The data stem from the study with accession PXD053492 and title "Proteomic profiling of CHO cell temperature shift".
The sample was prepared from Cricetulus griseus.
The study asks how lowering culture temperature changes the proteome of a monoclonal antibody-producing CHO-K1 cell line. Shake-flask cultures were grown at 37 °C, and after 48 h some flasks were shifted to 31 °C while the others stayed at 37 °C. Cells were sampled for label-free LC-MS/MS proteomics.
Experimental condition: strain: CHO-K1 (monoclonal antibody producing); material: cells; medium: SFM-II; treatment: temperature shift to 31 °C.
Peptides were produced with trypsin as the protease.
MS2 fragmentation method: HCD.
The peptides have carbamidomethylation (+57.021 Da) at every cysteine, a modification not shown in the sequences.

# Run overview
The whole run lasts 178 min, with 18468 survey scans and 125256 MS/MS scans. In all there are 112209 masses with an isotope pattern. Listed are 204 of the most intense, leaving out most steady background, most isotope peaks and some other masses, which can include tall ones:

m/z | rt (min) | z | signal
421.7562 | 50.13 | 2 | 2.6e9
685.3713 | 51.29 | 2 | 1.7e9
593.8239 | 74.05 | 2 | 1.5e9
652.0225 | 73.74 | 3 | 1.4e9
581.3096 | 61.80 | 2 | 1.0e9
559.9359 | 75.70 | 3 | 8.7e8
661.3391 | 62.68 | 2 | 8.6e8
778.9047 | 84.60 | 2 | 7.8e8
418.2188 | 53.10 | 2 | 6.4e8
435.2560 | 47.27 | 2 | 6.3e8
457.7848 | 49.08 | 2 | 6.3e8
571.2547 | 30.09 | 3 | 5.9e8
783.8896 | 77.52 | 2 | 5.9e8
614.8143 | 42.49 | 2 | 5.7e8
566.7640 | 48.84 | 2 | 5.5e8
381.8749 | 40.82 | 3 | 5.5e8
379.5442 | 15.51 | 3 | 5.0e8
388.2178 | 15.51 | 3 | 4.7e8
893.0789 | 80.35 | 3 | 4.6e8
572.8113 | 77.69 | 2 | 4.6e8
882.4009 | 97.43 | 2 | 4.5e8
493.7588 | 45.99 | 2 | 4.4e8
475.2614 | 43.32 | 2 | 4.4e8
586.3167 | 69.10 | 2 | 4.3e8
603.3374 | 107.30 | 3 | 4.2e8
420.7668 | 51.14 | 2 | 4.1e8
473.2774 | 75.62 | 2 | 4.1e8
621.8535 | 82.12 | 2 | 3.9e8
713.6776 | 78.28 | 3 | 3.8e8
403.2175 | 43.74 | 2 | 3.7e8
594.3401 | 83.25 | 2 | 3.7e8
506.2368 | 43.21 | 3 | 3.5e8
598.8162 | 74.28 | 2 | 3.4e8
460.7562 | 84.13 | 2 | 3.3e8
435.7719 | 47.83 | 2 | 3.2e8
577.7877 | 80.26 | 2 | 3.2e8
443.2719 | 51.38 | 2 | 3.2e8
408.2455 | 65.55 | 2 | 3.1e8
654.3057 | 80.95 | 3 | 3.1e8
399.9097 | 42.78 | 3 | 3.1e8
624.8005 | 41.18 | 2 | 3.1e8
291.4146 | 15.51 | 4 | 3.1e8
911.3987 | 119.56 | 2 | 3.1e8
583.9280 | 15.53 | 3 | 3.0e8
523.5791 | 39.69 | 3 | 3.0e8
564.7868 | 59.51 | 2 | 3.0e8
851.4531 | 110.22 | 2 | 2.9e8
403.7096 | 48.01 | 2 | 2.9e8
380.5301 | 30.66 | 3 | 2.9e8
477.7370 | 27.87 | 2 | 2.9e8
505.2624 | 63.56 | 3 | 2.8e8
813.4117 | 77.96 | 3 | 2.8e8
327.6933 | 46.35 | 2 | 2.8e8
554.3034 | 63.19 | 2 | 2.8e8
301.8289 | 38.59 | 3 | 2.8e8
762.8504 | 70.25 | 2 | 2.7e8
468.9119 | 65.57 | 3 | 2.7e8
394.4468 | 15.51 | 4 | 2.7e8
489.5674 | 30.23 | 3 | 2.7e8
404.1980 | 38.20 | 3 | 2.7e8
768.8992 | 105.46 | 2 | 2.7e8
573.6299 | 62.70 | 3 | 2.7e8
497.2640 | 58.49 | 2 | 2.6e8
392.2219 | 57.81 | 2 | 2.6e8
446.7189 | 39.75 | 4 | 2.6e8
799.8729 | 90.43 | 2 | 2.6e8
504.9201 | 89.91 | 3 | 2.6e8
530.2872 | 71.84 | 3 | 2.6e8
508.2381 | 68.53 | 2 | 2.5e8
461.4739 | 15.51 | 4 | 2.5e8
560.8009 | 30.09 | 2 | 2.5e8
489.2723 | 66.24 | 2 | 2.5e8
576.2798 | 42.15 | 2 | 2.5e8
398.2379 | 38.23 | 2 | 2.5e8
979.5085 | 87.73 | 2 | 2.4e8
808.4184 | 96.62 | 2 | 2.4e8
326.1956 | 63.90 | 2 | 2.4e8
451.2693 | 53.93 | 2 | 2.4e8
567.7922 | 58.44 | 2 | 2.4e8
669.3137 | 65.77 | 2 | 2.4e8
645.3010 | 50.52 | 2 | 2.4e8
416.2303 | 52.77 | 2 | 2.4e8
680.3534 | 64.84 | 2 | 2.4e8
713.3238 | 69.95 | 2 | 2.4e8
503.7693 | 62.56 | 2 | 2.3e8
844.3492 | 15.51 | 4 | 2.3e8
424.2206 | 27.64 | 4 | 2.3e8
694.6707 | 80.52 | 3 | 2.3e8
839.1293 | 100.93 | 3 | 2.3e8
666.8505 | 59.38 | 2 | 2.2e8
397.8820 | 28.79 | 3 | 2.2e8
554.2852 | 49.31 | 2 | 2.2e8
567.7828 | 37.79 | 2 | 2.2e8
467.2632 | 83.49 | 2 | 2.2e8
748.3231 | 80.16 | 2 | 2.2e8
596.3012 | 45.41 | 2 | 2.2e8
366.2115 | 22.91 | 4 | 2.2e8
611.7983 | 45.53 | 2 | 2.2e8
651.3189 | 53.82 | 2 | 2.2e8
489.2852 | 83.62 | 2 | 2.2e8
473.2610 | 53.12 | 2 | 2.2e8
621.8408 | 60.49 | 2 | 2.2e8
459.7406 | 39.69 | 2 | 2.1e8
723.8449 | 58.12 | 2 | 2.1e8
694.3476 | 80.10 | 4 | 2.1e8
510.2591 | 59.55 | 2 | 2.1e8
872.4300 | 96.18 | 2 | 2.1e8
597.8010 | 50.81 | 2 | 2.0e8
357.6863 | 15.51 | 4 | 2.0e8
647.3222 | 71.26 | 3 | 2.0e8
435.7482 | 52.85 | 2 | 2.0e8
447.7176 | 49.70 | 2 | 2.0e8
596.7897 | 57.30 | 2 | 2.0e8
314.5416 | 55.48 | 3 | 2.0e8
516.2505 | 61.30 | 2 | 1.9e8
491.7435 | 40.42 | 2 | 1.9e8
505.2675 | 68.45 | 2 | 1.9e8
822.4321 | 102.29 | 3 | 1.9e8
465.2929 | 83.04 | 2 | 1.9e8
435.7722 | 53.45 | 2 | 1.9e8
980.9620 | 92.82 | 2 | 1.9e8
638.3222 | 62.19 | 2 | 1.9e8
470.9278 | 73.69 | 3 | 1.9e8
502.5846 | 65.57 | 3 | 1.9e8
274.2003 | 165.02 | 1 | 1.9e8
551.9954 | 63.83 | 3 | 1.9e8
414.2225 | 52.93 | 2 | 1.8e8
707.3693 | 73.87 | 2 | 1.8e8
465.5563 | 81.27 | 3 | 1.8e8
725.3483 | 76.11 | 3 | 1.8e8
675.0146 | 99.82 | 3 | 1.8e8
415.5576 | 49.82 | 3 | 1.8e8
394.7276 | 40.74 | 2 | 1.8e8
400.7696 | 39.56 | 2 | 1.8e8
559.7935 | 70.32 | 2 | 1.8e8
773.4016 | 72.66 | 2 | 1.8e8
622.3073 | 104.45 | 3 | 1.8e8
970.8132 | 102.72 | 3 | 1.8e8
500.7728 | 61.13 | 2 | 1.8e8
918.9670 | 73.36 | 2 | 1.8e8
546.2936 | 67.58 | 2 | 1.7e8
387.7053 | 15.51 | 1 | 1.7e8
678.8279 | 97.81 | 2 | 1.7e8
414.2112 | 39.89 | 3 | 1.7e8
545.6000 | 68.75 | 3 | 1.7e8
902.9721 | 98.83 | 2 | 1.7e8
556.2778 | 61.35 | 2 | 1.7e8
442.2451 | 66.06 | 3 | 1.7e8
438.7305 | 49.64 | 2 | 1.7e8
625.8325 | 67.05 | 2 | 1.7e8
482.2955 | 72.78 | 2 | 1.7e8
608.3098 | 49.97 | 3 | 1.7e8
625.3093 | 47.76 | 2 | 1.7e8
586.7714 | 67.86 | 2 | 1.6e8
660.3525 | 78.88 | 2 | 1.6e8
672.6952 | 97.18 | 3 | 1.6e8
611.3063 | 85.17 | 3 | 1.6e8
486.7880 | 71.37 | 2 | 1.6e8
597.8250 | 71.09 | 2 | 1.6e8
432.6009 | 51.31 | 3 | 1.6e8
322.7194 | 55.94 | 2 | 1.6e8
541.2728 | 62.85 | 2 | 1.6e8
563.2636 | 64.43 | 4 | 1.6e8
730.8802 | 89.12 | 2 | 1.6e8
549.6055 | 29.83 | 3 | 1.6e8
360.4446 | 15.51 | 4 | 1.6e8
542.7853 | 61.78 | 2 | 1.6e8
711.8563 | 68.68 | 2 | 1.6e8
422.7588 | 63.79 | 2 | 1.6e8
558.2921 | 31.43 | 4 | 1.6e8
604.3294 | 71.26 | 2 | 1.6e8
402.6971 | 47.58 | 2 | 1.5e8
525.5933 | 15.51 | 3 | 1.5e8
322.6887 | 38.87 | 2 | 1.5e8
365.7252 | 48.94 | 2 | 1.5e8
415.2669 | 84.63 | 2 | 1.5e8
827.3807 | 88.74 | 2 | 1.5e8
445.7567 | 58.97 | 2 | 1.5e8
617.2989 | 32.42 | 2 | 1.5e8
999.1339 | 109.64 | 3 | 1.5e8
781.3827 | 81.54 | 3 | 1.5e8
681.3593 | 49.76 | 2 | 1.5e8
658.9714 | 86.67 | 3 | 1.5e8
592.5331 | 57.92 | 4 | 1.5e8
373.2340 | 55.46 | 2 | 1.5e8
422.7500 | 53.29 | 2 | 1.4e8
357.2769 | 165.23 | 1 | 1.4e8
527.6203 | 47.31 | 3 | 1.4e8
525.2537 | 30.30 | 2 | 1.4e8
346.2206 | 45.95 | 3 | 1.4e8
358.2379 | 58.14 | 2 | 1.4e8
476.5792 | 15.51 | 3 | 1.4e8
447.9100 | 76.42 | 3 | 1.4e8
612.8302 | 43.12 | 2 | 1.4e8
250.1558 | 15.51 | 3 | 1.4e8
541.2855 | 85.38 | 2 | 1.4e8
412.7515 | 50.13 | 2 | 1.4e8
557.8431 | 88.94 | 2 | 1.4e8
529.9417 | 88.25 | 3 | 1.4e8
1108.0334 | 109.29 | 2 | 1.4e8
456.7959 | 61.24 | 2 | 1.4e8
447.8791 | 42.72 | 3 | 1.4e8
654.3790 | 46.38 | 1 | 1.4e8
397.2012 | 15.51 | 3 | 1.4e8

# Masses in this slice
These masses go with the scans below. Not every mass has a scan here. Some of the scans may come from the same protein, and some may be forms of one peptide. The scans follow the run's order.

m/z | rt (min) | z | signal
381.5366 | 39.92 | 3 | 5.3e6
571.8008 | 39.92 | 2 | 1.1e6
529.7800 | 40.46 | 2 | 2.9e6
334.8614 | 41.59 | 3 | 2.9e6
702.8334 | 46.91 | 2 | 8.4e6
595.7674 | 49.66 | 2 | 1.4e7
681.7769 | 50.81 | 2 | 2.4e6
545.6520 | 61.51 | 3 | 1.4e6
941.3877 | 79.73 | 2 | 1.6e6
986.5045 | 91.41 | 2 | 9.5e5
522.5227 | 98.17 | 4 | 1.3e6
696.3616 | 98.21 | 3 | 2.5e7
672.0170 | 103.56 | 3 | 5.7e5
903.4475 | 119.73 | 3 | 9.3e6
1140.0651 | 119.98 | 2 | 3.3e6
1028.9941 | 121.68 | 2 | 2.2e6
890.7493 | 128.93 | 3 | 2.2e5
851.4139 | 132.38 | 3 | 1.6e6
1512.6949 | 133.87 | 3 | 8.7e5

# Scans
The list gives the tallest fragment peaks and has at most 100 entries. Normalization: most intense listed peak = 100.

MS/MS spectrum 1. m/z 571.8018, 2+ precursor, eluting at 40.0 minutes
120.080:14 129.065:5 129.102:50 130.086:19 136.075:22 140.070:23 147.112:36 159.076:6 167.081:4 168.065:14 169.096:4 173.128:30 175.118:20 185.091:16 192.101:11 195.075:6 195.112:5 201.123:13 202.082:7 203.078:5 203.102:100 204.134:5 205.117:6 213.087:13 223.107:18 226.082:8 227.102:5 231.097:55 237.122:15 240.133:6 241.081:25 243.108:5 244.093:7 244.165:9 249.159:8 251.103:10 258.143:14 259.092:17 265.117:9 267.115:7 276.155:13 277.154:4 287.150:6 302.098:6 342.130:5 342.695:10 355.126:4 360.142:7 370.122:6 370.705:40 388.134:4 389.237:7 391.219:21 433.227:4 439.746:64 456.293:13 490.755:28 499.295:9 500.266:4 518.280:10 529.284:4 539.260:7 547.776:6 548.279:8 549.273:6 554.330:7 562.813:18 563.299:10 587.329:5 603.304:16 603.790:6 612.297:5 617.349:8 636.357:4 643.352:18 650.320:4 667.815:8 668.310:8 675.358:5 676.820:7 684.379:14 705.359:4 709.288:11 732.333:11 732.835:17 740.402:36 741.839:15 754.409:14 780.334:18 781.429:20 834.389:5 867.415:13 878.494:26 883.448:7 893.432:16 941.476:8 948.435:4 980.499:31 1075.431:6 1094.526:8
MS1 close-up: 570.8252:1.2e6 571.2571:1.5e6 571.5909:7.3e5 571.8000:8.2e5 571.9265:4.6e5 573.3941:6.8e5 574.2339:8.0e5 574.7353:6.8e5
Ion assignments:
120.080: F immonium
129.102: y1-H2O
130.086: y1-NH3
136.075: Y immonium
147.112: y1
204.134: y2
237.122: a2
265.117: b2
342.695: y6 2+
391.219: y7 2+
439.746: y8 2+
587.329: y5
675.358: int. PPPHFV
684.379: y6
781.429: y7
878.494: y8
Possible identities:
1. YTPPPHFVGK - 0.99
Likely also present: TEEEENPEHVEIEK/3 at m/z 571.26, with b2 231.097, y2 276.155, b3 360.142, y3 389.237, y4 518.280, y5 617.349, y6 754.409, y7 883.448, y8 980.499

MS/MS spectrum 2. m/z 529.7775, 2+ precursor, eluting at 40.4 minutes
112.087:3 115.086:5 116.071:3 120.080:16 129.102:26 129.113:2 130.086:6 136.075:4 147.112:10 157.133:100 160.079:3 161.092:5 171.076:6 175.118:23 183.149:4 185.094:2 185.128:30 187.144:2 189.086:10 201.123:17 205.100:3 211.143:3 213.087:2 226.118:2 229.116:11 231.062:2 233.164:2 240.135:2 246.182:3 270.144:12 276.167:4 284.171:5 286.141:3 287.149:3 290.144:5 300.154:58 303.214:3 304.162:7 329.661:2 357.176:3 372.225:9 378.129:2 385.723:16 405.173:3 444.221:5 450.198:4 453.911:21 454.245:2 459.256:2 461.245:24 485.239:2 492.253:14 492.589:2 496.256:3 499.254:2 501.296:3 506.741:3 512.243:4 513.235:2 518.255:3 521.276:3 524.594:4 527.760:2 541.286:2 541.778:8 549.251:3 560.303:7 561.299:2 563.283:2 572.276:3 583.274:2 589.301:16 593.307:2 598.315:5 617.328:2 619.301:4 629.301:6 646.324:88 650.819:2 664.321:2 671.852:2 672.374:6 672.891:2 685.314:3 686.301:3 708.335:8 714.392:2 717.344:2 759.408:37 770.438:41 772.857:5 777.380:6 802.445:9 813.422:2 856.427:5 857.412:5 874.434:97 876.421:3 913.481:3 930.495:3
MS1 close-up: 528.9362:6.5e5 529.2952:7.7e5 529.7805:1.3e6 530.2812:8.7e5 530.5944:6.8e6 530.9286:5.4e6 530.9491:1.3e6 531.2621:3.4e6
Ion assignments:
112.087: R-NH3 immonium
129.113: R immonium
157.133: a2
175.118: y1
185.128: b2
201.123: int. ID-CO
229.116: int. ID
276.167: y2
286.141: int. DLG
300.154: b3
444.221: y4-NH3
461.245: y4
572.276: y5-NH3
589.301: y5
598.315: b6
629.301: y6-NH3
646.324: y6
759.408: y7
856.427: y8-H2O
857.412: y8-NH3
874.434: y8
Possible identities:
1. AIDLGQGQTR - 0.90
Likely also present: TSVPLTSPQK/2 at m/z 529.30, with y1 147.112, b2 189.086, y3 372.225, y4 459.256, y5 560.303, y7 770.438

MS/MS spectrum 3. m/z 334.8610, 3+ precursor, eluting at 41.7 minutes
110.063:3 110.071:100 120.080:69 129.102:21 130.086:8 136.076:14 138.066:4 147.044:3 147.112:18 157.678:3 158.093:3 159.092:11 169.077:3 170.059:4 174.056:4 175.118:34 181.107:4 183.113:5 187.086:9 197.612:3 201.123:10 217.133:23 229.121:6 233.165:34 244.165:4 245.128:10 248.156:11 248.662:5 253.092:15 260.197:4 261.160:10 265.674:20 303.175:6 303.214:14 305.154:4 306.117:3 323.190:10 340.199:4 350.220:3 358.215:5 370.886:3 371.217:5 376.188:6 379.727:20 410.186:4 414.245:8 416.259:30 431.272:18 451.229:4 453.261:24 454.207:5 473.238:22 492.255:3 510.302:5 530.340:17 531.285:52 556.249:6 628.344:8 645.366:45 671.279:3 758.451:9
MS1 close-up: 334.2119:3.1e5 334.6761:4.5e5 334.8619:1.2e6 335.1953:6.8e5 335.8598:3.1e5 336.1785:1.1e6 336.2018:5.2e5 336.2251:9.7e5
Ion assignments:
120.080: F immonium
158.093: y1-NH3
175.118: y1
217.133: a2
233.165: int. FL-CO
245.128: b2
261.160: int. FL
265.674: y4 2+
303.214: y2
323.190: y5 2+
340.199: b3-H2O
358.215: b3
371.217: y6-NH3 2+
376.188: int. FLD
379.727: y6 2+
414.245: y3-NH3
431.272: y3
453.261: y7 2+
473.238: b4
530.340: y4
628.344: y5-NH3
645.366: y5
758.451: y6
Possible identities:
1. PFLDVQKR - 0.99

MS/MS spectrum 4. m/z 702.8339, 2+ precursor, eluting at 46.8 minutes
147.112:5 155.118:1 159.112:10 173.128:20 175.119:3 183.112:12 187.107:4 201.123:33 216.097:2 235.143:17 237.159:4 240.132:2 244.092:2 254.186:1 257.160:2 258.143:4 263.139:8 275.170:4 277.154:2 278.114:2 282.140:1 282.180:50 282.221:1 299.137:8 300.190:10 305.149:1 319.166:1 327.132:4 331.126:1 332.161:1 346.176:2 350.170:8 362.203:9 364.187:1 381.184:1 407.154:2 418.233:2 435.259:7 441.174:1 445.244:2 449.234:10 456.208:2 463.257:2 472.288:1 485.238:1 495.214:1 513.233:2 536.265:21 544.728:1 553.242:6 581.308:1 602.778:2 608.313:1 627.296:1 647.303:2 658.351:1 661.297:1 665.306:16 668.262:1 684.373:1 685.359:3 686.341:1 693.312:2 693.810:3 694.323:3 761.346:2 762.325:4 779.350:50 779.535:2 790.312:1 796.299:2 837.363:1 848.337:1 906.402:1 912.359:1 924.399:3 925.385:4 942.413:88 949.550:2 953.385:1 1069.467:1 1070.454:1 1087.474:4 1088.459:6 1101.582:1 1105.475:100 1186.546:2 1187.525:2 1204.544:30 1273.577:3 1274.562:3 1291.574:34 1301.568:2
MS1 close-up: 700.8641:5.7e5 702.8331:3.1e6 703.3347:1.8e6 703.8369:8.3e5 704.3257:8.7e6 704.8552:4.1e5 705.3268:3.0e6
Ion assignments:
147.112: y1
159.112: int. SV-CO
173.128: a2
183.112: b2-H2O
187.107: int. SV
201.123: b2
216.097: int. SQ
235.143: int. VY-CO
244.092: int. NE
257.160: y2-H2O
258.143: y2-NH3
263.139: int. VY
275.170: y2
278.114: int. YN
282.180: b3-H2O
299.137: int. YY-CO
300.190: b3
327.132: int. YY
331.126: int. NES
332.161: int. SVY-H2O
350.170: int. SVY
362.203: y3
407.154: int. YNE
435.259: a4
441.174: int. YYN
445.244: b4-H2O
449.234: y4
463.257: b4
513.233: int. SVYY
536.265: y5
544.728: y9-NH3 2+
553.242: y9 2+
602.778: y10 2+
647.303: y6-H2O
665.306: y6
694.323: precursor-NH3 2+
761.346: y7-H2O
762.325: y7-NH3
779.350: y7
924.399: y8-H2O
925.385: y8-NH3
942.413: y8
1087.474: y9-H2O
1088.459: y9-NH3
1105.475: y9
1187.525: y10-NH3
1204.544: y10
1291.574: y11
Possible identities:
1. ISVYYNESSSQK - 0.99

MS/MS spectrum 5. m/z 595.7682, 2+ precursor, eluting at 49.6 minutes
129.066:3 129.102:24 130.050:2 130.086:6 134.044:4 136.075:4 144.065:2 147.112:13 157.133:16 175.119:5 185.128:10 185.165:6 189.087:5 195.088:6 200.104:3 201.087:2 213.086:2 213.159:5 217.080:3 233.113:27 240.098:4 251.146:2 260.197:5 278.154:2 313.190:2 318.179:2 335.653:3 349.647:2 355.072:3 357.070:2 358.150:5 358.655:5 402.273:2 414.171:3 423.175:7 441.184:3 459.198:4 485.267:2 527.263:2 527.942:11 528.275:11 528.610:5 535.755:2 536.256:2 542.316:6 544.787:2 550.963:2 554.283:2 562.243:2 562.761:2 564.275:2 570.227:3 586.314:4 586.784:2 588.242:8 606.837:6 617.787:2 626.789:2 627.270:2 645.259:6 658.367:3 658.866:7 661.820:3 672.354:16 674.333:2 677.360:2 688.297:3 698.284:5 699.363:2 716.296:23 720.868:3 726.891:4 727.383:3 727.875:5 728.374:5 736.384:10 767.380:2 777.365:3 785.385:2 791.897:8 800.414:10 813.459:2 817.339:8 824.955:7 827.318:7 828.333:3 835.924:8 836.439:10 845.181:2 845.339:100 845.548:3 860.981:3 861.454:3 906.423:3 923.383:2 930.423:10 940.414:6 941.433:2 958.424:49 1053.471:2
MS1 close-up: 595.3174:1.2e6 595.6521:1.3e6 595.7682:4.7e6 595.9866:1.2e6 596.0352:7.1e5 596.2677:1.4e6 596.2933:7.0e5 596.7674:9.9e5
Ion assignments:
129.066: int. GA
134.044: y1
136.075: Y immonium
185.165: int. LV-CO
195.088: b2
201.087: int. AE
213.159: int. LV
233.113: y2
349.647: b7-H2O 2+
358.150: b3
358.655: b7 2+
414.171: b8-H2O 2+
423.175: b8 2+
441.184: b4-H2O
459.198: b4
570.227: b5-H2O
588.242: b5
645.259: b6
698.284: b7-H2O
716.296: b7
845.339: b8
930.423: a9
940.414: b9-H2O
958.424: b9
Possible identities:
1. GHYTEGAELVD - 0.99

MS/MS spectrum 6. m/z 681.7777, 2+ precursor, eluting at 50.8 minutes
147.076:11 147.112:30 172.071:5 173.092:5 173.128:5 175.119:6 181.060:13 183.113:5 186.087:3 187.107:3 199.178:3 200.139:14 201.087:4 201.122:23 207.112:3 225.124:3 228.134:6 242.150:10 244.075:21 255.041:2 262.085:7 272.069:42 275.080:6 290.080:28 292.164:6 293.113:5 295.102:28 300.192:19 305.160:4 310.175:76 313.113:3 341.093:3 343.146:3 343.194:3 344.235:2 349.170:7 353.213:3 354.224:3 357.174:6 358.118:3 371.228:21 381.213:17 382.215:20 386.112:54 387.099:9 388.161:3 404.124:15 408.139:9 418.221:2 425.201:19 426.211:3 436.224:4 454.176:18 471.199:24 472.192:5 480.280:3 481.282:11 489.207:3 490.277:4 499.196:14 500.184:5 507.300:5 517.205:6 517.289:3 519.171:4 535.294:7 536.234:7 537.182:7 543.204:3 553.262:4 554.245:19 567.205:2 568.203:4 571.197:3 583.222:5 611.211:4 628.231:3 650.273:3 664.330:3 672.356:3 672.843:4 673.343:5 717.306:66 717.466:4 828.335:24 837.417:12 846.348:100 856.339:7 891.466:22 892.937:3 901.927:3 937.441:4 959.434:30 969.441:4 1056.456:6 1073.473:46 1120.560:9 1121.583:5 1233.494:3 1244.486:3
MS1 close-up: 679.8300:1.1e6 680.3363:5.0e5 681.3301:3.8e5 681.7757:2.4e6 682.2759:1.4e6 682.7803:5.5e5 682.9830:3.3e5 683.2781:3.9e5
Ion assignments:
147.112: y1
200.139: int. NI-CO
228.134: int. NI
262.085: a2
272.069: b2-H2O
275.080: int. CN
290.080: b2
292.164: y2-H2O
293.113: int. EY
310.175: y2
357.174: int. NIE
386.112: b3-H2O
387.099: b3-NH3
388.161: int. CNI
404.124: b3
408.139: int. YED
425.201: y3
489.207: a4
499.196: b4-H2O
500.184: b4-NH3
517.205: b4
536.234: y4-H2O
537.182: int. EYED
554.245: y4
571.197: int. YEDY
628.231: b5-H2O
717.306: y5
828.335: y6-H2O
846.348: y6
959.434: y7
1056.456: y8-NH3
1073.473: y8
1233.494: y9
Possible identities:
1. ECNIEYEDYK - 0.99

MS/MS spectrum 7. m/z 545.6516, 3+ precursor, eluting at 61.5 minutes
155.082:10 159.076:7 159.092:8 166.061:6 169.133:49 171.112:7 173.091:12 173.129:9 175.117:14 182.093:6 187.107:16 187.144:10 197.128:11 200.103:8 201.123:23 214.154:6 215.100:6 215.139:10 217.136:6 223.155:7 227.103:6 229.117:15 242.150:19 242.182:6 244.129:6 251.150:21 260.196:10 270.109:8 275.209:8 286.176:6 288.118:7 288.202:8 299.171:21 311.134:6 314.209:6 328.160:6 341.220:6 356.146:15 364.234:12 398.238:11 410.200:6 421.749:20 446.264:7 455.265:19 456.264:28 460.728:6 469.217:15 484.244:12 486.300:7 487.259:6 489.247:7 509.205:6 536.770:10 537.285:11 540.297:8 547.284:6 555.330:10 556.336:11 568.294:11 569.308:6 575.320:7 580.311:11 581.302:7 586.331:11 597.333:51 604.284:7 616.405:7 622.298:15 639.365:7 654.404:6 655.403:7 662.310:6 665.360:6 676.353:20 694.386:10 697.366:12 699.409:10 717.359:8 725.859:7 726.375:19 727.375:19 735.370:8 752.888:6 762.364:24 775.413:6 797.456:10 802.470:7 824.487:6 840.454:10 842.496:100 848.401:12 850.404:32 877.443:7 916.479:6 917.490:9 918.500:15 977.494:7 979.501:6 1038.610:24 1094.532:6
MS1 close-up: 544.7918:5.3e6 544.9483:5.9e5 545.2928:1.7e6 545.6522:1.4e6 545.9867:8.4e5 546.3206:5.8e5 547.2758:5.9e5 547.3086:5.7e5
Ion assignments:
242.182: a3
275.209: y2
299.171: int. GLQ
328.160: int. QAQ
356.146: int. PEE
398.238: b4
421.749: y7 2+
568.294: int. PEEIV
575.320: y10-NH3 2+
580.311: b6-NH3
597.333: b6
616.405: y5
694.386: b7
824.487: y7-H2O
842.496: y7
1038.610: y9
Possible identities:
1. VGLQAQPVPEEIVKK - 0.90
Likely also present: IDADKDGFVTEGELK/3 at m/z 546.27, with b2 229.117, y2 260.196, y6 676.353, y7 775.413, y9 979.501, y10 1094.532

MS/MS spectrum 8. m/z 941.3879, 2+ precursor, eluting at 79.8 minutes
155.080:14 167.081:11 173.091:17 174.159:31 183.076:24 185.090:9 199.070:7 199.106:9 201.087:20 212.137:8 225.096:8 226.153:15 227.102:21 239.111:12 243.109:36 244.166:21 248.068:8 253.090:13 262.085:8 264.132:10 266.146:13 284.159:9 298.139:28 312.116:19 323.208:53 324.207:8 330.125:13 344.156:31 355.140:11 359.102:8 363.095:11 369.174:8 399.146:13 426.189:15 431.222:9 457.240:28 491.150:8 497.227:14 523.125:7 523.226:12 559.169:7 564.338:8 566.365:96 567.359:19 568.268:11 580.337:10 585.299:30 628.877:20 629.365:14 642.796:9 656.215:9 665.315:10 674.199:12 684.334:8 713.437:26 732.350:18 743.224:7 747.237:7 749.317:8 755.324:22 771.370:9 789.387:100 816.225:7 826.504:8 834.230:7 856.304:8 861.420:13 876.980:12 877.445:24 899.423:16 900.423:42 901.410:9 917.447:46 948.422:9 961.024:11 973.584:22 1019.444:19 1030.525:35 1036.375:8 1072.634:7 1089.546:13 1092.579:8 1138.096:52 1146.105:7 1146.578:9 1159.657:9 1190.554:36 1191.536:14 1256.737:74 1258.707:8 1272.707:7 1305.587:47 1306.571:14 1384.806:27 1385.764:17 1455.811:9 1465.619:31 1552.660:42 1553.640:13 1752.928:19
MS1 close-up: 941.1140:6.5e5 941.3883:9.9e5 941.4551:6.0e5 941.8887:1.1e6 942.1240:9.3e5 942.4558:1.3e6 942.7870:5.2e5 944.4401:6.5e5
Ion assignments:
173.091: a2
183.076: b2-H2O
201.087: b2
225.096: y2-H2O
243.109: y2
312.116: b3-H2O
344.156: y3
363.095: int. SCD
399.146: b4-H2O
457.240: y4
523.125: int. SCDC
568.268: y5-NH3
585.299: y5
789.387: y7
900.423: y8-NH3
917.447: y8
1030.525: y9
1190.554: y10
1305.587: y11
1465.619: y12
1552.660: y13
Possible identities:
1. EAESCDCLQGFQLTHS - 0.99

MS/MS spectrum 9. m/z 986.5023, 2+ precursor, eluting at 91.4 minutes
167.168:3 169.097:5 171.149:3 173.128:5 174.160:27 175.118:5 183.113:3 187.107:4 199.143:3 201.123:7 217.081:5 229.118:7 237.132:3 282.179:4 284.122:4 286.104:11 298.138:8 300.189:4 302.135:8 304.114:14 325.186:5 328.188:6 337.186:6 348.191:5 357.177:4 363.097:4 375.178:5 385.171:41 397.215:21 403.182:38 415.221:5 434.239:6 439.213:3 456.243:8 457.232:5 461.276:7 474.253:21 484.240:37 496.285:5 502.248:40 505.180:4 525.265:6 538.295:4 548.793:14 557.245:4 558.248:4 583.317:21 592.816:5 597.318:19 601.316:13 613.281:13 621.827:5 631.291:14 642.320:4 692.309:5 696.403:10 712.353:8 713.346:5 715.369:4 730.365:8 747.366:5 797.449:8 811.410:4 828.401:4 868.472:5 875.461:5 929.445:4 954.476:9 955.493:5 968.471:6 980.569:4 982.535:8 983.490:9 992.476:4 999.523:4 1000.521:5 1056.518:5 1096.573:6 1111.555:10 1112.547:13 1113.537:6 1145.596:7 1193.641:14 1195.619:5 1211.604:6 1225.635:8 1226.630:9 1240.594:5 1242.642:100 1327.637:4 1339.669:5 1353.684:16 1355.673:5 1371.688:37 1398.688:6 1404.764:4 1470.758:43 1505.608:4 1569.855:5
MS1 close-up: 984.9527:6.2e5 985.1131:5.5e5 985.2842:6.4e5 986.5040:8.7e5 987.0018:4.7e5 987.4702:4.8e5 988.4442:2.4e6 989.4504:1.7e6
Ion assignments:
169.097: b2-H2O
171.149: int. VV-CO
173.128: int. TV-CO
183.113: int. TV-H2O
187.107: b2
199.143: int. VV
201.123: int. TV
217.081: int. DT
229.118: int. VE
237.132: int. VH
282.179: int. TVV-H2O
284.122: b3-H2O
286.104: int. SDT-H2O
300.189: int. TVV
302.135: b3
304.114: int. SDT
328.188: int. VVE
385.171: b4-H2O
397.215: y3
403.182: b4
415.221: int. DTVV
474.253: a5
484.240: b5-H2O
496.285: y4
502.248: b5
583.317: y5
601.316: b6
621.827: y11 2+
696.403: y6
712.353: b7-H2O
730.365: b7
797.449: y7
868.472: y8
982.535: y9
1145.596: y10
1225.635: y11-NH3
1226.630: y11-NH3 iso1
1242.642: y11
1353.684: y12-H2O
1371.688: y12
1470.758: y13
Possible identities:
1. VSDTVVEPYNATLSVHQL - 0.99

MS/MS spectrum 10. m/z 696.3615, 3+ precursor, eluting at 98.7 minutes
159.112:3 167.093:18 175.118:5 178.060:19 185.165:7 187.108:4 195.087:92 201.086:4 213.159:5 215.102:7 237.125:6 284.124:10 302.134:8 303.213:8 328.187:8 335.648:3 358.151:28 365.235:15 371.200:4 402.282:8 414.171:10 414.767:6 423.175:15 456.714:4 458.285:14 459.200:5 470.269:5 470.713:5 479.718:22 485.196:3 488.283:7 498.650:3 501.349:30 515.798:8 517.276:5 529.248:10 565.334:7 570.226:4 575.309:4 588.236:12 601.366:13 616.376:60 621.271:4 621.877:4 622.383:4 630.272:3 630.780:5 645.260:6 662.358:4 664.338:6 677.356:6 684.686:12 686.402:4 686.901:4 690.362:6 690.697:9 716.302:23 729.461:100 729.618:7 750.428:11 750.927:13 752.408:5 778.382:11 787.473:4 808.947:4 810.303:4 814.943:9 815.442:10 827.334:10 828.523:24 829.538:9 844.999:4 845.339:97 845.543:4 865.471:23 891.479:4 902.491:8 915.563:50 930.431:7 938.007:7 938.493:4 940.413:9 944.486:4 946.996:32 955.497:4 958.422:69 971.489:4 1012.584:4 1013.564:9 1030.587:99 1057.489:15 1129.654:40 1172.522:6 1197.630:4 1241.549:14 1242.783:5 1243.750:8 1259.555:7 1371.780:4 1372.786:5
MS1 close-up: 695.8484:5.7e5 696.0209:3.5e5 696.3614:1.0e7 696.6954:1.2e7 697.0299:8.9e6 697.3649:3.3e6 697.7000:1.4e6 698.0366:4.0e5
Against scan 5, this peptide measures about 896.54 Da heavier. Shared peaks include scan 5's b3, b4, b5, b6, b7, b8, b8 2+ and b9. Moved by the same mass: scan 5's y1 to 1030.587 (y9 here), y2 to 1129.654 (y10 here).
Ion assignments:
159.112: int. SV-CO
167.093: a2
185.165: int. LV-CO
187.108: int. SV
195.087: b2
201.086: int. AE
213.159: int. LV
215.102: int. VD
284.124: int. VDS-H2O
302.134: int. VDS
303.213: y2
328.187: int. LVD
358.151: b3
365.235: y6 2+
402.282: y3
414.171: b8-H2O 2+
414.767: y7 2+
423.175: b8 2+
458.285: y8 2+
459.200: b4
470.269: int. DVVR
470.713: b9-H2O 2+
479.718: b9 2+
501.349: y4
515.798: y9 2+
529.248: b10 2+
565.334: y10 2+
570.226: b5-H2O
588.236: b5
616.376: y5
621.271: b12-H2O 2+
621.877: y11 2+
622.383: y11 2+ iso1
630.272: b12 2+
645.260: b6
677.356: y18 3+
686.402: y12 2+
686.901: y12 2+ iso1
690.362: precursor-H2O 3+
690.697: precursor-NH3 3+
716.302: b7
729.461: y6
750.428: y14 2+
750.927: y14 2+ iso1
814.943: y15 2+
815.442: y15 2+ iso1
827.334: b8-H2O
828.523: y7
845.339: b8
865.471: y16 2+
915.563: y8
930.431: a9
938.007: y17-H2O 2+
938.493: y17-NH3 2+
940.413: b9-H2O
946.996: y17 2+
958.422: b9
1012.584: y9-H2O
1013.564: y9-NH3
1030.587: y9
1057.489: b10
1129.654: y10
1172.522: b11
1241.549: b12-H2O
1259.555: b12
1371.780: y12
1372.786: y12 iso1
Possible identities:
1. GHYTEGAELVDSVLDVVRK - 0.99

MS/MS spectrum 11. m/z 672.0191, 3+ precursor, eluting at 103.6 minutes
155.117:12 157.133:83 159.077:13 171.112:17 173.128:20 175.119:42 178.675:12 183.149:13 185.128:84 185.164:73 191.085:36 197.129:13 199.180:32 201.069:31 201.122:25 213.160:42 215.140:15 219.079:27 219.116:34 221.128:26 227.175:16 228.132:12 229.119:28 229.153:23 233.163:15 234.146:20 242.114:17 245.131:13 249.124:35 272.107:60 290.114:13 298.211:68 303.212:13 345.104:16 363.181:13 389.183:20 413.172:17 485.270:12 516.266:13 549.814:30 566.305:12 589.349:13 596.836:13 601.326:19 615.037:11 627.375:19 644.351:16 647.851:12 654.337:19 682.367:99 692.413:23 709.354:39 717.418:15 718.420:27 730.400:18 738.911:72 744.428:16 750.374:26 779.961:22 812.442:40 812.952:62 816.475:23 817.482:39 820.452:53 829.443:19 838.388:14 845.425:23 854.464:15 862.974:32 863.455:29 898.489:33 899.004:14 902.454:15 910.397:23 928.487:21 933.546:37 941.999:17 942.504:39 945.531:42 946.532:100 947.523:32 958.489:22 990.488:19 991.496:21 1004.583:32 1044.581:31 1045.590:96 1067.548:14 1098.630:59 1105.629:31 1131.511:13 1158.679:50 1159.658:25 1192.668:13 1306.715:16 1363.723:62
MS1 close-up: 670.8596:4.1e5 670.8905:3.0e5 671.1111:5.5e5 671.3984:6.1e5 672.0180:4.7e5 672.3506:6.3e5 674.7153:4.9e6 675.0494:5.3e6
Ion assignments:
175.119: y1
191.085: a2
201.069: b2-H2O
219.079: b2
272.107: b3-H2O
290.114: b3
303.212: y2
596.836: y10 2+
682.367: y12 2+
692.413: y5
730.400: y13-NH3 2+
738.911: y13 2+
812.442: y14 2+
820.452: y6
854.464: y15-NH3 2+
862.974: y15 2+
898.489: y16 2+
933.546: y7
941.999: y17 2+
1004.583: y8
1105.629: y9
1192.668: y10
1306.715: y11
1363.723: y12
Possible identities:
1. MSATFIGNSTAIQELFKR - 0.98

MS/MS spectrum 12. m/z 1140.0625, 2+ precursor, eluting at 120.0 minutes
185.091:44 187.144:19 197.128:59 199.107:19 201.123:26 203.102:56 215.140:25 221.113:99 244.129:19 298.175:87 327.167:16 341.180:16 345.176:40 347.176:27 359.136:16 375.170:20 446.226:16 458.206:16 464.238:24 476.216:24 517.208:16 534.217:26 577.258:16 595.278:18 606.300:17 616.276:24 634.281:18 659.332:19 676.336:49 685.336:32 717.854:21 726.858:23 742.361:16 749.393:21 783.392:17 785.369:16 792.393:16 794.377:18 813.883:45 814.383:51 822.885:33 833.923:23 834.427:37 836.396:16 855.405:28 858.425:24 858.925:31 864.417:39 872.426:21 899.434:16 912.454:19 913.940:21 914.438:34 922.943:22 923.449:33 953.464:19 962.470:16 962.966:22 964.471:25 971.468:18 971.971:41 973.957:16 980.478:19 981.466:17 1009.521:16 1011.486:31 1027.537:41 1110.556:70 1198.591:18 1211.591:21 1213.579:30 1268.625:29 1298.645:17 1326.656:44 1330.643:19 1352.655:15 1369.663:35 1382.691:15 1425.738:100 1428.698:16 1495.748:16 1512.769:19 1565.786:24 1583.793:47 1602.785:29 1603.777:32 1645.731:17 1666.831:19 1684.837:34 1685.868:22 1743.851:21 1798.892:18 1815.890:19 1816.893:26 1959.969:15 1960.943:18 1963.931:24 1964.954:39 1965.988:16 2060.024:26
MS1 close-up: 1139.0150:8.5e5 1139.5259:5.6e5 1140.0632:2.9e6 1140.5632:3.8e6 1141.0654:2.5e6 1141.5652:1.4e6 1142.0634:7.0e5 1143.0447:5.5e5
Ion assignments:
187.144: a2
197.128: b2-H2O
199.107: int. TP
201.123: int. VT
203.102: y2-H2O
215.140: b2
221.113: y2
244.129: int. SGV
298.175: b3-H2O
345.176: int. SGVT
375.170: int. MSGV
446.226: y5-H2O
464.238: y5
534.217: int. PTYGD
577.258: y6-H2O
595.278: y6
659.332: y13 2+
783.392: b15-H2O 2+
792.393: b15 2+
833.923: b16-H2O 2+
834.427: b16-NH3 2+
836.396: y9-H2O
899.434: b17-H2O 2+
953.464: y10
962.470: b9
971.468: b19-H2O 2+
971.971: b19-NH3 2+
973.957: y19-NH3 2+
980.478: b19 2+
1213.579: b11
1326.656: b12
1425.738: b13
1495.748: b14-NH3
1512.769: b14
1565.786: b15-H2O
1583.793: b15
1602.785: y16
1603.777: y16 iso1
1666.831: b16-H2O
1684.837: b16
1798.892: b17-NH3
1815.890: b17
1816.893: b17 iso1
1959.969: b19
1963.931: y19
Possible identities:
1. LTTPTYGDLNHLVSATMSGVTT - 0.99

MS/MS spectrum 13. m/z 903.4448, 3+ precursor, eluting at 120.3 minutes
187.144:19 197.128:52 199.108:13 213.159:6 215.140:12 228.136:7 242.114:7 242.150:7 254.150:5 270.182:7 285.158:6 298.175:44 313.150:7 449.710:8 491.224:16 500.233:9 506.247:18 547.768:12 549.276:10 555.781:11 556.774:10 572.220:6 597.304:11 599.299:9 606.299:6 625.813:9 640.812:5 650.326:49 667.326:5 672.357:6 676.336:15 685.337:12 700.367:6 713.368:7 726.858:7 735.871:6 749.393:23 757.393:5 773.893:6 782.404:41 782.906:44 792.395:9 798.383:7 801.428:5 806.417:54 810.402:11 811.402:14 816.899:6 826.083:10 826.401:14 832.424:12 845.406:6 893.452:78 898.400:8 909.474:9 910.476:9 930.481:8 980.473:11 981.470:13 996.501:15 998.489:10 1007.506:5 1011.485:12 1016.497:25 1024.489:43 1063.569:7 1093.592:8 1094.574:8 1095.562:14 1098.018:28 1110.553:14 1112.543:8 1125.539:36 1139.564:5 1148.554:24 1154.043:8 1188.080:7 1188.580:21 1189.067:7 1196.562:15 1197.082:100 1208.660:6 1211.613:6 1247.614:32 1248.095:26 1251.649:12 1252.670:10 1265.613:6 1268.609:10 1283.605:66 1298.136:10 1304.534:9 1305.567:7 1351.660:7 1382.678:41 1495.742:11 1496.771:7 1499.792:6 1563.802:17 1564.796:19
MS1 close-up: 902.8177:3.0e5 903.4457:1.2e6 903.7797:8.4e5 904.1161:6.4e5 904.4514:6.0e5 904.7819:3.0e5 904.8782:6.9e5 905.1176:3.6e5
Compared with scan 12, this peptide measures about 429.20 Da heavier. The peaks in common include scan 12's b2, b15 2+ and b19 2+. Moved by the same mass: scan 12's y2 to 650.326 (y5 here), y5 to 893.452 (y8 here), y6 to 1024.489 (y9 here), y10 to 1382.678 (y13 here).
Ion assignments:
187.144: a2
197.128: b2-H2O
199.108: int. TP
213.159: int. LV
215.140: b2
228.136: int. LN
298.175: b3-H2O
549.276: y4
650.326: y5
713.368: b13 2+
749.393: y6
792.395: b15 2+
798.383: y22 3+
806.417: y7
816.899: y15 2+
893.452: y8
930.481: y17 2+
980.473: b19 2+
1007.506: y19-H2O 2+
1016.497: y19 2+
1024.489: y9
1098.018: y20 2+
1125.539: y10
1139.564: y21-H2O 2+
1148.554: y21 2+
1188.080: y22-H2O 2+
1188.580: y22-NH3 2+
1196.562: y11
1197.082: y22 2+
1247.614: y23 2+
1265.613: y12-H2O
1283.605: y12
1298.136: y24 2+
1382.678: y13
1495.742: y14
Possible identities:
1. LTTPTYGDLNHLVSATMSGVTTCLR - 0.99

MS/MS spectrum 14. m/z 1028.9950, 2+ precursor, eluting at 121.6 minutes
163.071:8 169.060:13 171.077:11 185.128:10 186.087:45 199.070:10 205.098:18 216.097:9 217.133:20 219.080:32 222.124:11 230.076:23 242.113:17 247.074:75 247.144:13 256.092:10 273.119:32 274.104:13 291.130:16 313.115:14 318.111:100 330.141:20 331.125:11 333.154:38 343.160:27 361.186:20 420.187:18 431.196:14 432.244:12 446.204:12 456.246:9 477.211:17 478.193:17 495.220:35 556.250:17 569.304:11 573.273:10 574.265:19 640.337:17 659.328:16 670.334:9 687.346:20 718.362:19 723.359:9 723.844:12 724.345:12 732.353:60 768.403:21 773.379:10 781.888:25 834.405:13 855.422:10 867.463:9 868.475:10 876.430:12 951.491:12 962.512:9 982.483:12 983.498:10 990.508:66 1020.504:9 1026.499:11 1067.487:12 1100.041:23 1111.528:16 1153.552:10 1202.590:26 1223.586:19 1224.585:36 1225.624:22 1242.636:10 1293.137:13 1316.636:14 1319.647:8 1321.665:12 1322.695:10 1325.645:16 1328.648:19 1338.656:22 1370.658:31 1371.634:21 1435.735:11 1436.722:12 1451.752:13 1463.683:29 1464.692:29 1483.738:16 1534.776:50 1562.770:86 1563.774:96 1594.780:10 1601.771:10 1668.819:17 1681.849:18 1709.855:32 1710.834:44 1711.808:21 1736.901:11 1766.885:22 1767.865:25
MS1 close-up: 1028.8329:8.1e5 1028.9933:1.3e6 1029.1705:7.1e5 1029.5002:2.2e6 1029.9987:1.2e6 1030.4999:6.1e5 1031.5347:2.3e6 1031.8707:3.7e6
Ion assignments:
163.071: y2
242.113: b3
273.119: y3-H2O
274.104: y3-NH3
291.130: y3
330.141: y4-H2O
331.125: y4-NH3
333.154: int. FGQ
361.186: int. NFV
420.187: int. FGQS
446.204: b5
477.211: y5-H2O
478.193: y5-NH3
495.220: y5
556.250: b6-H2O
574.265: b6
687.346: b7
723.359: y7-H2O
723.844: b13-NH3 2+
724.345: y7-NH3
732.353: b13 2+
773.379: b14-NH3 2+
781.888: b14 2+
834.405: b8
855.422: b15 2+
982.483: b18-H2O 2+
990.508: b9
1020.504: precursor-NH3 2+
1067.487: y10
1202.590: b11
1223.586: y11
1316.636: b12
1370.658: y12
1463.683: b13
1464.692: b13 iso1
1483.738: y13
1534.776: a14
1562.770: b14
1563.774: b14 iso1
1594.780: y14-NH3
1668.819: y15
1681.849: a15
1709.855: b15
1766.885: b16
Possible identities:
1. SGPFGQIFRPDNFVFGQSG - 0.99

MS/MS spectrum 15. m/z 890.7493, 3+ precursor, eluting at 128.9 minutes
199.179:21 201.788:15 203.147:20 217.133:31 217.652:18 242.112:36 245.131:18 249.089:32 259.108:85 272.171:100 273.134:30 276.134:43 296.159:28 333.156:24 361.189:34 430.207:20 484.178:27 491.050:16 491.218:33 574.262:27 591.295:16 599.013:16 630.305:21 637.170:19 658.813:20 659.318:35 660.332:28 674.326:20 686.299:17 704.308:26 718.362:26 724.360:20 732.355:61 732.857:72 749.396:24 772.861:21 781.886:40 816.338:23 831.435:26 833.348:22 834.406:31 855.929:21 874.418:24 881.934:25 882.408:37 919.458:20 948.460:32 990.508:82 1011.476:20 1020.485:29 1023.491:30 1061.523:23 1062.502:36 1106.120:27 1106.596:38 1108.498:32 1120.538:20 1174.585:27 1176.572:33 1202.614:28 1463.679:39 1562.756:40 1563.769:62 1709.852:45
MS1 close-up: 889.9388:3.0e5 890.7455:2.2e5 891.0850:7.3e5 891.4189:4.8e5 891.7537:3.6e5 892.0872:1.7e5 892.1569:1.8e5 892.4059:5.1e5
Against scan 14, the neutral mass is about 613.25 Da heavier. Recurring here: scan 14's b8, b9, b11, b13, b13 2+, b14, b14 2+ and b15.
Ion assignments:
242.112: b3
276.134: y2
333.156: int. FGQ
430.207: int. PFGQ
574.262: b6
658.813: b12 2+
732.355: b13 2+
732.857: b13 2+ iso1
781.886: b14 2+
834.406: b8
990.508: b9
1011.476: b19-NH3 2+
1108.498: y11
1202.614: b11
1463.679: b13
1562.756: b14
1563.769: b14 iso1
1709.852: b15
Possible identities:
1. SGPFGQIFRPDNFVFGQSGAGNNWA - 0.90

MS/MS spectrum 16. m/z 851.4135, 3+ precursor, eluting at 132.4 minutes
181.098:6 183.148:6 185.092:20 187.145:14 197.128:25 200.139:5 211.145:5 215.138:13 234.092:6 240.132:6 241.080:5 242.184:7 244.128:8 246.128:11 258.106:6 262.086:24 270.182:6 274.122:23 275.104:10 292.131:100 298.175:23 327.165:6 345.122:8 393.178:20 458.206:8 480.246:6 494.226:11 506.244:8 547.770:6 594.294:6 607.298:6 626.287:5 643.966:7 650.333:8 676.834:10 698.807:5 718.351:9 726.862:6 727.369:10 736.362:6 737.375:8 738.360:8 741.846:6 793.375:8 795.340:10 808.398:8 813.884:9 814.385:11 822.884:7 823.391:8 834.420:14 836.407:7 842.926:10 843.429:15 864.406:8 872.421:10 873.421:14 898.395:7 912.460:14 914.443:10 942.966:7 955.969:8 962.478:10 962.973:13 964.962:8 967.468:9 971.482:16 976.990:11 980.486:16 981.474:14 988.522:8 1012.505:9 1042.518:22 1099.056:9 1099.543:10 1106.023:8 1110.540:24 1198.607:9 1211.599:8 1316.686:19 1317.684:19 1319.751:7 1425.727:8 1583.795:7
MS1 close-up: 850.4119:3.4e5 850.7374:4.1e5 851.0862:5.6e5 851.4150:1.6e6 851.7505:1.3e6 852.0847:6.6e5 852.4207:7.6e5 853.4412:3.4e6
Compared with scan 13, this peptide measures about 156.09 Da lighter. The peaks in common include that scan's b2. Moved by the same mass: that scan's y4 to 393.178 (y3 here), y5 to 494.226 (y4 here).
Ion assignments:
187.145: a2
197.128: b2-H2O
215.138: b2
244.128: int. SGV
274.122: y2-H2O
292.131: y2
298.175: b3-H2O
393.178: y3
494.226: y4
607.298: b11 2+
834.420: b16-NH3 2+
842.926: b16 2+
843.429: b16 2+ iso1
942.966: b18-H2O 2+
962.478: b9
1425.727: b13
1583.795: b15
Possible identities:
1. LTTPTYGDLNHLVSATMSGVTTCL - 0.90

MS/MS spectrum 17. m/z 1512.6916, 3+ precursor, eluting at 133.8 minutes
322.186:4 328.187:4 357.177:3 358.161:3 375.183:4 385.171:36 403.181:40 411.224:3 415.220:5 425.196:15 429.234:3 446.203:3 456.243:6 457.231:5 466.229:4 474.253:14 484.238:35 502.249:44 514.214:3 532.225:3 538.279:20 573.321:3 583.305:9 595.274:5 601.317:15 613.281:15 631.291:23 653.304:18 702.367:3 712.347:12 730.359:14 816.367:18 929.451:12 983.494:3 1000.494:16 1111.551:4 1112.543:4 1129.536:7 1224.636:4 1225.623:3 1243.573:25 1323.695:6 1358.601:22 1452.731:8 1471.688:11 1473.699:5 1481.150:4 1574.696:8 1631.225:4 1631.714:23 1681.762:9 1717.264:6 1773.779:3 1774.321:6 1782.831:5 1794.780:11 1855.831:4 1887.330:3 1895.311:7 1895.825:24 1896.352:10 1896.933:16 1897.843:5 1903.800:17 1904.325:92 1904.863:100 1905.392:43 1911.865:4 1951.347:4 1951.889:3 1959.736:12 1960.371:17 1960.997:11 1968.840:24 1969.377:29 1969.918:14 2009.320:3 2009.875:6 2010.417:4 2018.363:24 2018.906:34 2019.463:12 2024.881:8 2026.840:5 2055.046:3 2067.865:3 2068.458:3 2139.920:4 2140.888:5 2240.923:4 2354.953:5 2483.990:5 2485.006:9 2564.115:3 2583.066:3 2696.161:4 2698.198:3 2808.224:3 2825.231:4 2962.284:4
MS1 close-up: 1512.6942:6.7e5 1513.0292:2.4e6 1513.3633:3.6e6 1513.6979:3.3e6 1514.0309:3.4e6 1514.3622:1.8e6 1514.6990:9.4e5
Ion assignments: none made
Possible identities: no confident match

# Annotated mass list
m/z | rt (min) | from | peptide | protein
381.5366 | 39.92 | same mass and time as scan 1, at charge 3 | YTPPPHFVGK | Ndufs5
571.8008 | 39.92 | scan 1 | YTPPPHFVGK | Ndufs5
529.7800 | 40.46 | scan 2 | AIDLGQGQTR | Fah
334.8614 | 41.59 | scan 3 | PFLDVQKR | Ndufs5
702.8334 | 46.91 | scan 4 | ISVYYNESSSQK | a variant or close relative of TUBB5
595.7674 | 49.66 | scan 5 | GHYTEGAELVD | TUBB5
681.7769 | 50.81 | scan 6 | ECNIEYEDYK | Ndufs5
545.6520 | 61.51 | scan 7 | VGLQAQPVPEEIVKK | Ankyrin 3, epithelial (A0A8C2QGF2)
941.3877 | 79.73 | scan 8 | EAESCDCLQGFQLTHS | TUBB5
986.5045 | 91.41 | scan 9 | VSDTVVEPYNATLSVHQL | TUBB5
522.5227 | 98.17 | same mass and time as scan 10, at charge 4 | GHYTEGAELVDSVLDVVRK | TUBB5
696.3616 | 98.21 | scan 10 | GHYTEGAELVDSVLDVVRK | TUBB5
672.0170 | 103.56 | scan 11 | MSATFIGNSTAIQELFKR | a variant or close relative of TUBB5
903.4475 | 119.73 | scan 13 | LTTPTYGDLNHLVSATMSGVTTCLR | TUBB5
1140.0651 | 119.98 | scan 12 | LTTPTYGDLNHLVSATMSGVTT | TUBB5
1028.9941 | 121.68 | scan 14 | SGPFGQIFRPDNFVFGQSG | TUBB5
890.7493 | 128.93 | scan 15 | SGPFGQIFRPDNFVFGQSGAGNNWA | TUBB5
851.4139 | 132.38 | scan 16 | LTTPTYGDLNHLVSATMSGVTTCL | TUBB5
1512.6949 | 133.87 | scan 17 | unassigned | -

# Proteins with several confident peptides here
- Scans 1, 3 and 6: 3 peptides of NADH dehydrogenase [ubiquinone] iron-sulfur protein 5 (Ndufs5, A0A3L7I7X9). These scans cover residues 2-9, 55-64 and 92-101 of its 106 residues.
- Scans 4, 5, 8, 9, 10, 11, 12, 13, 14, 15 and 16: 11 peptides of Tubulin beta-5 chain (TUBB5, P69893) or of its close relatives.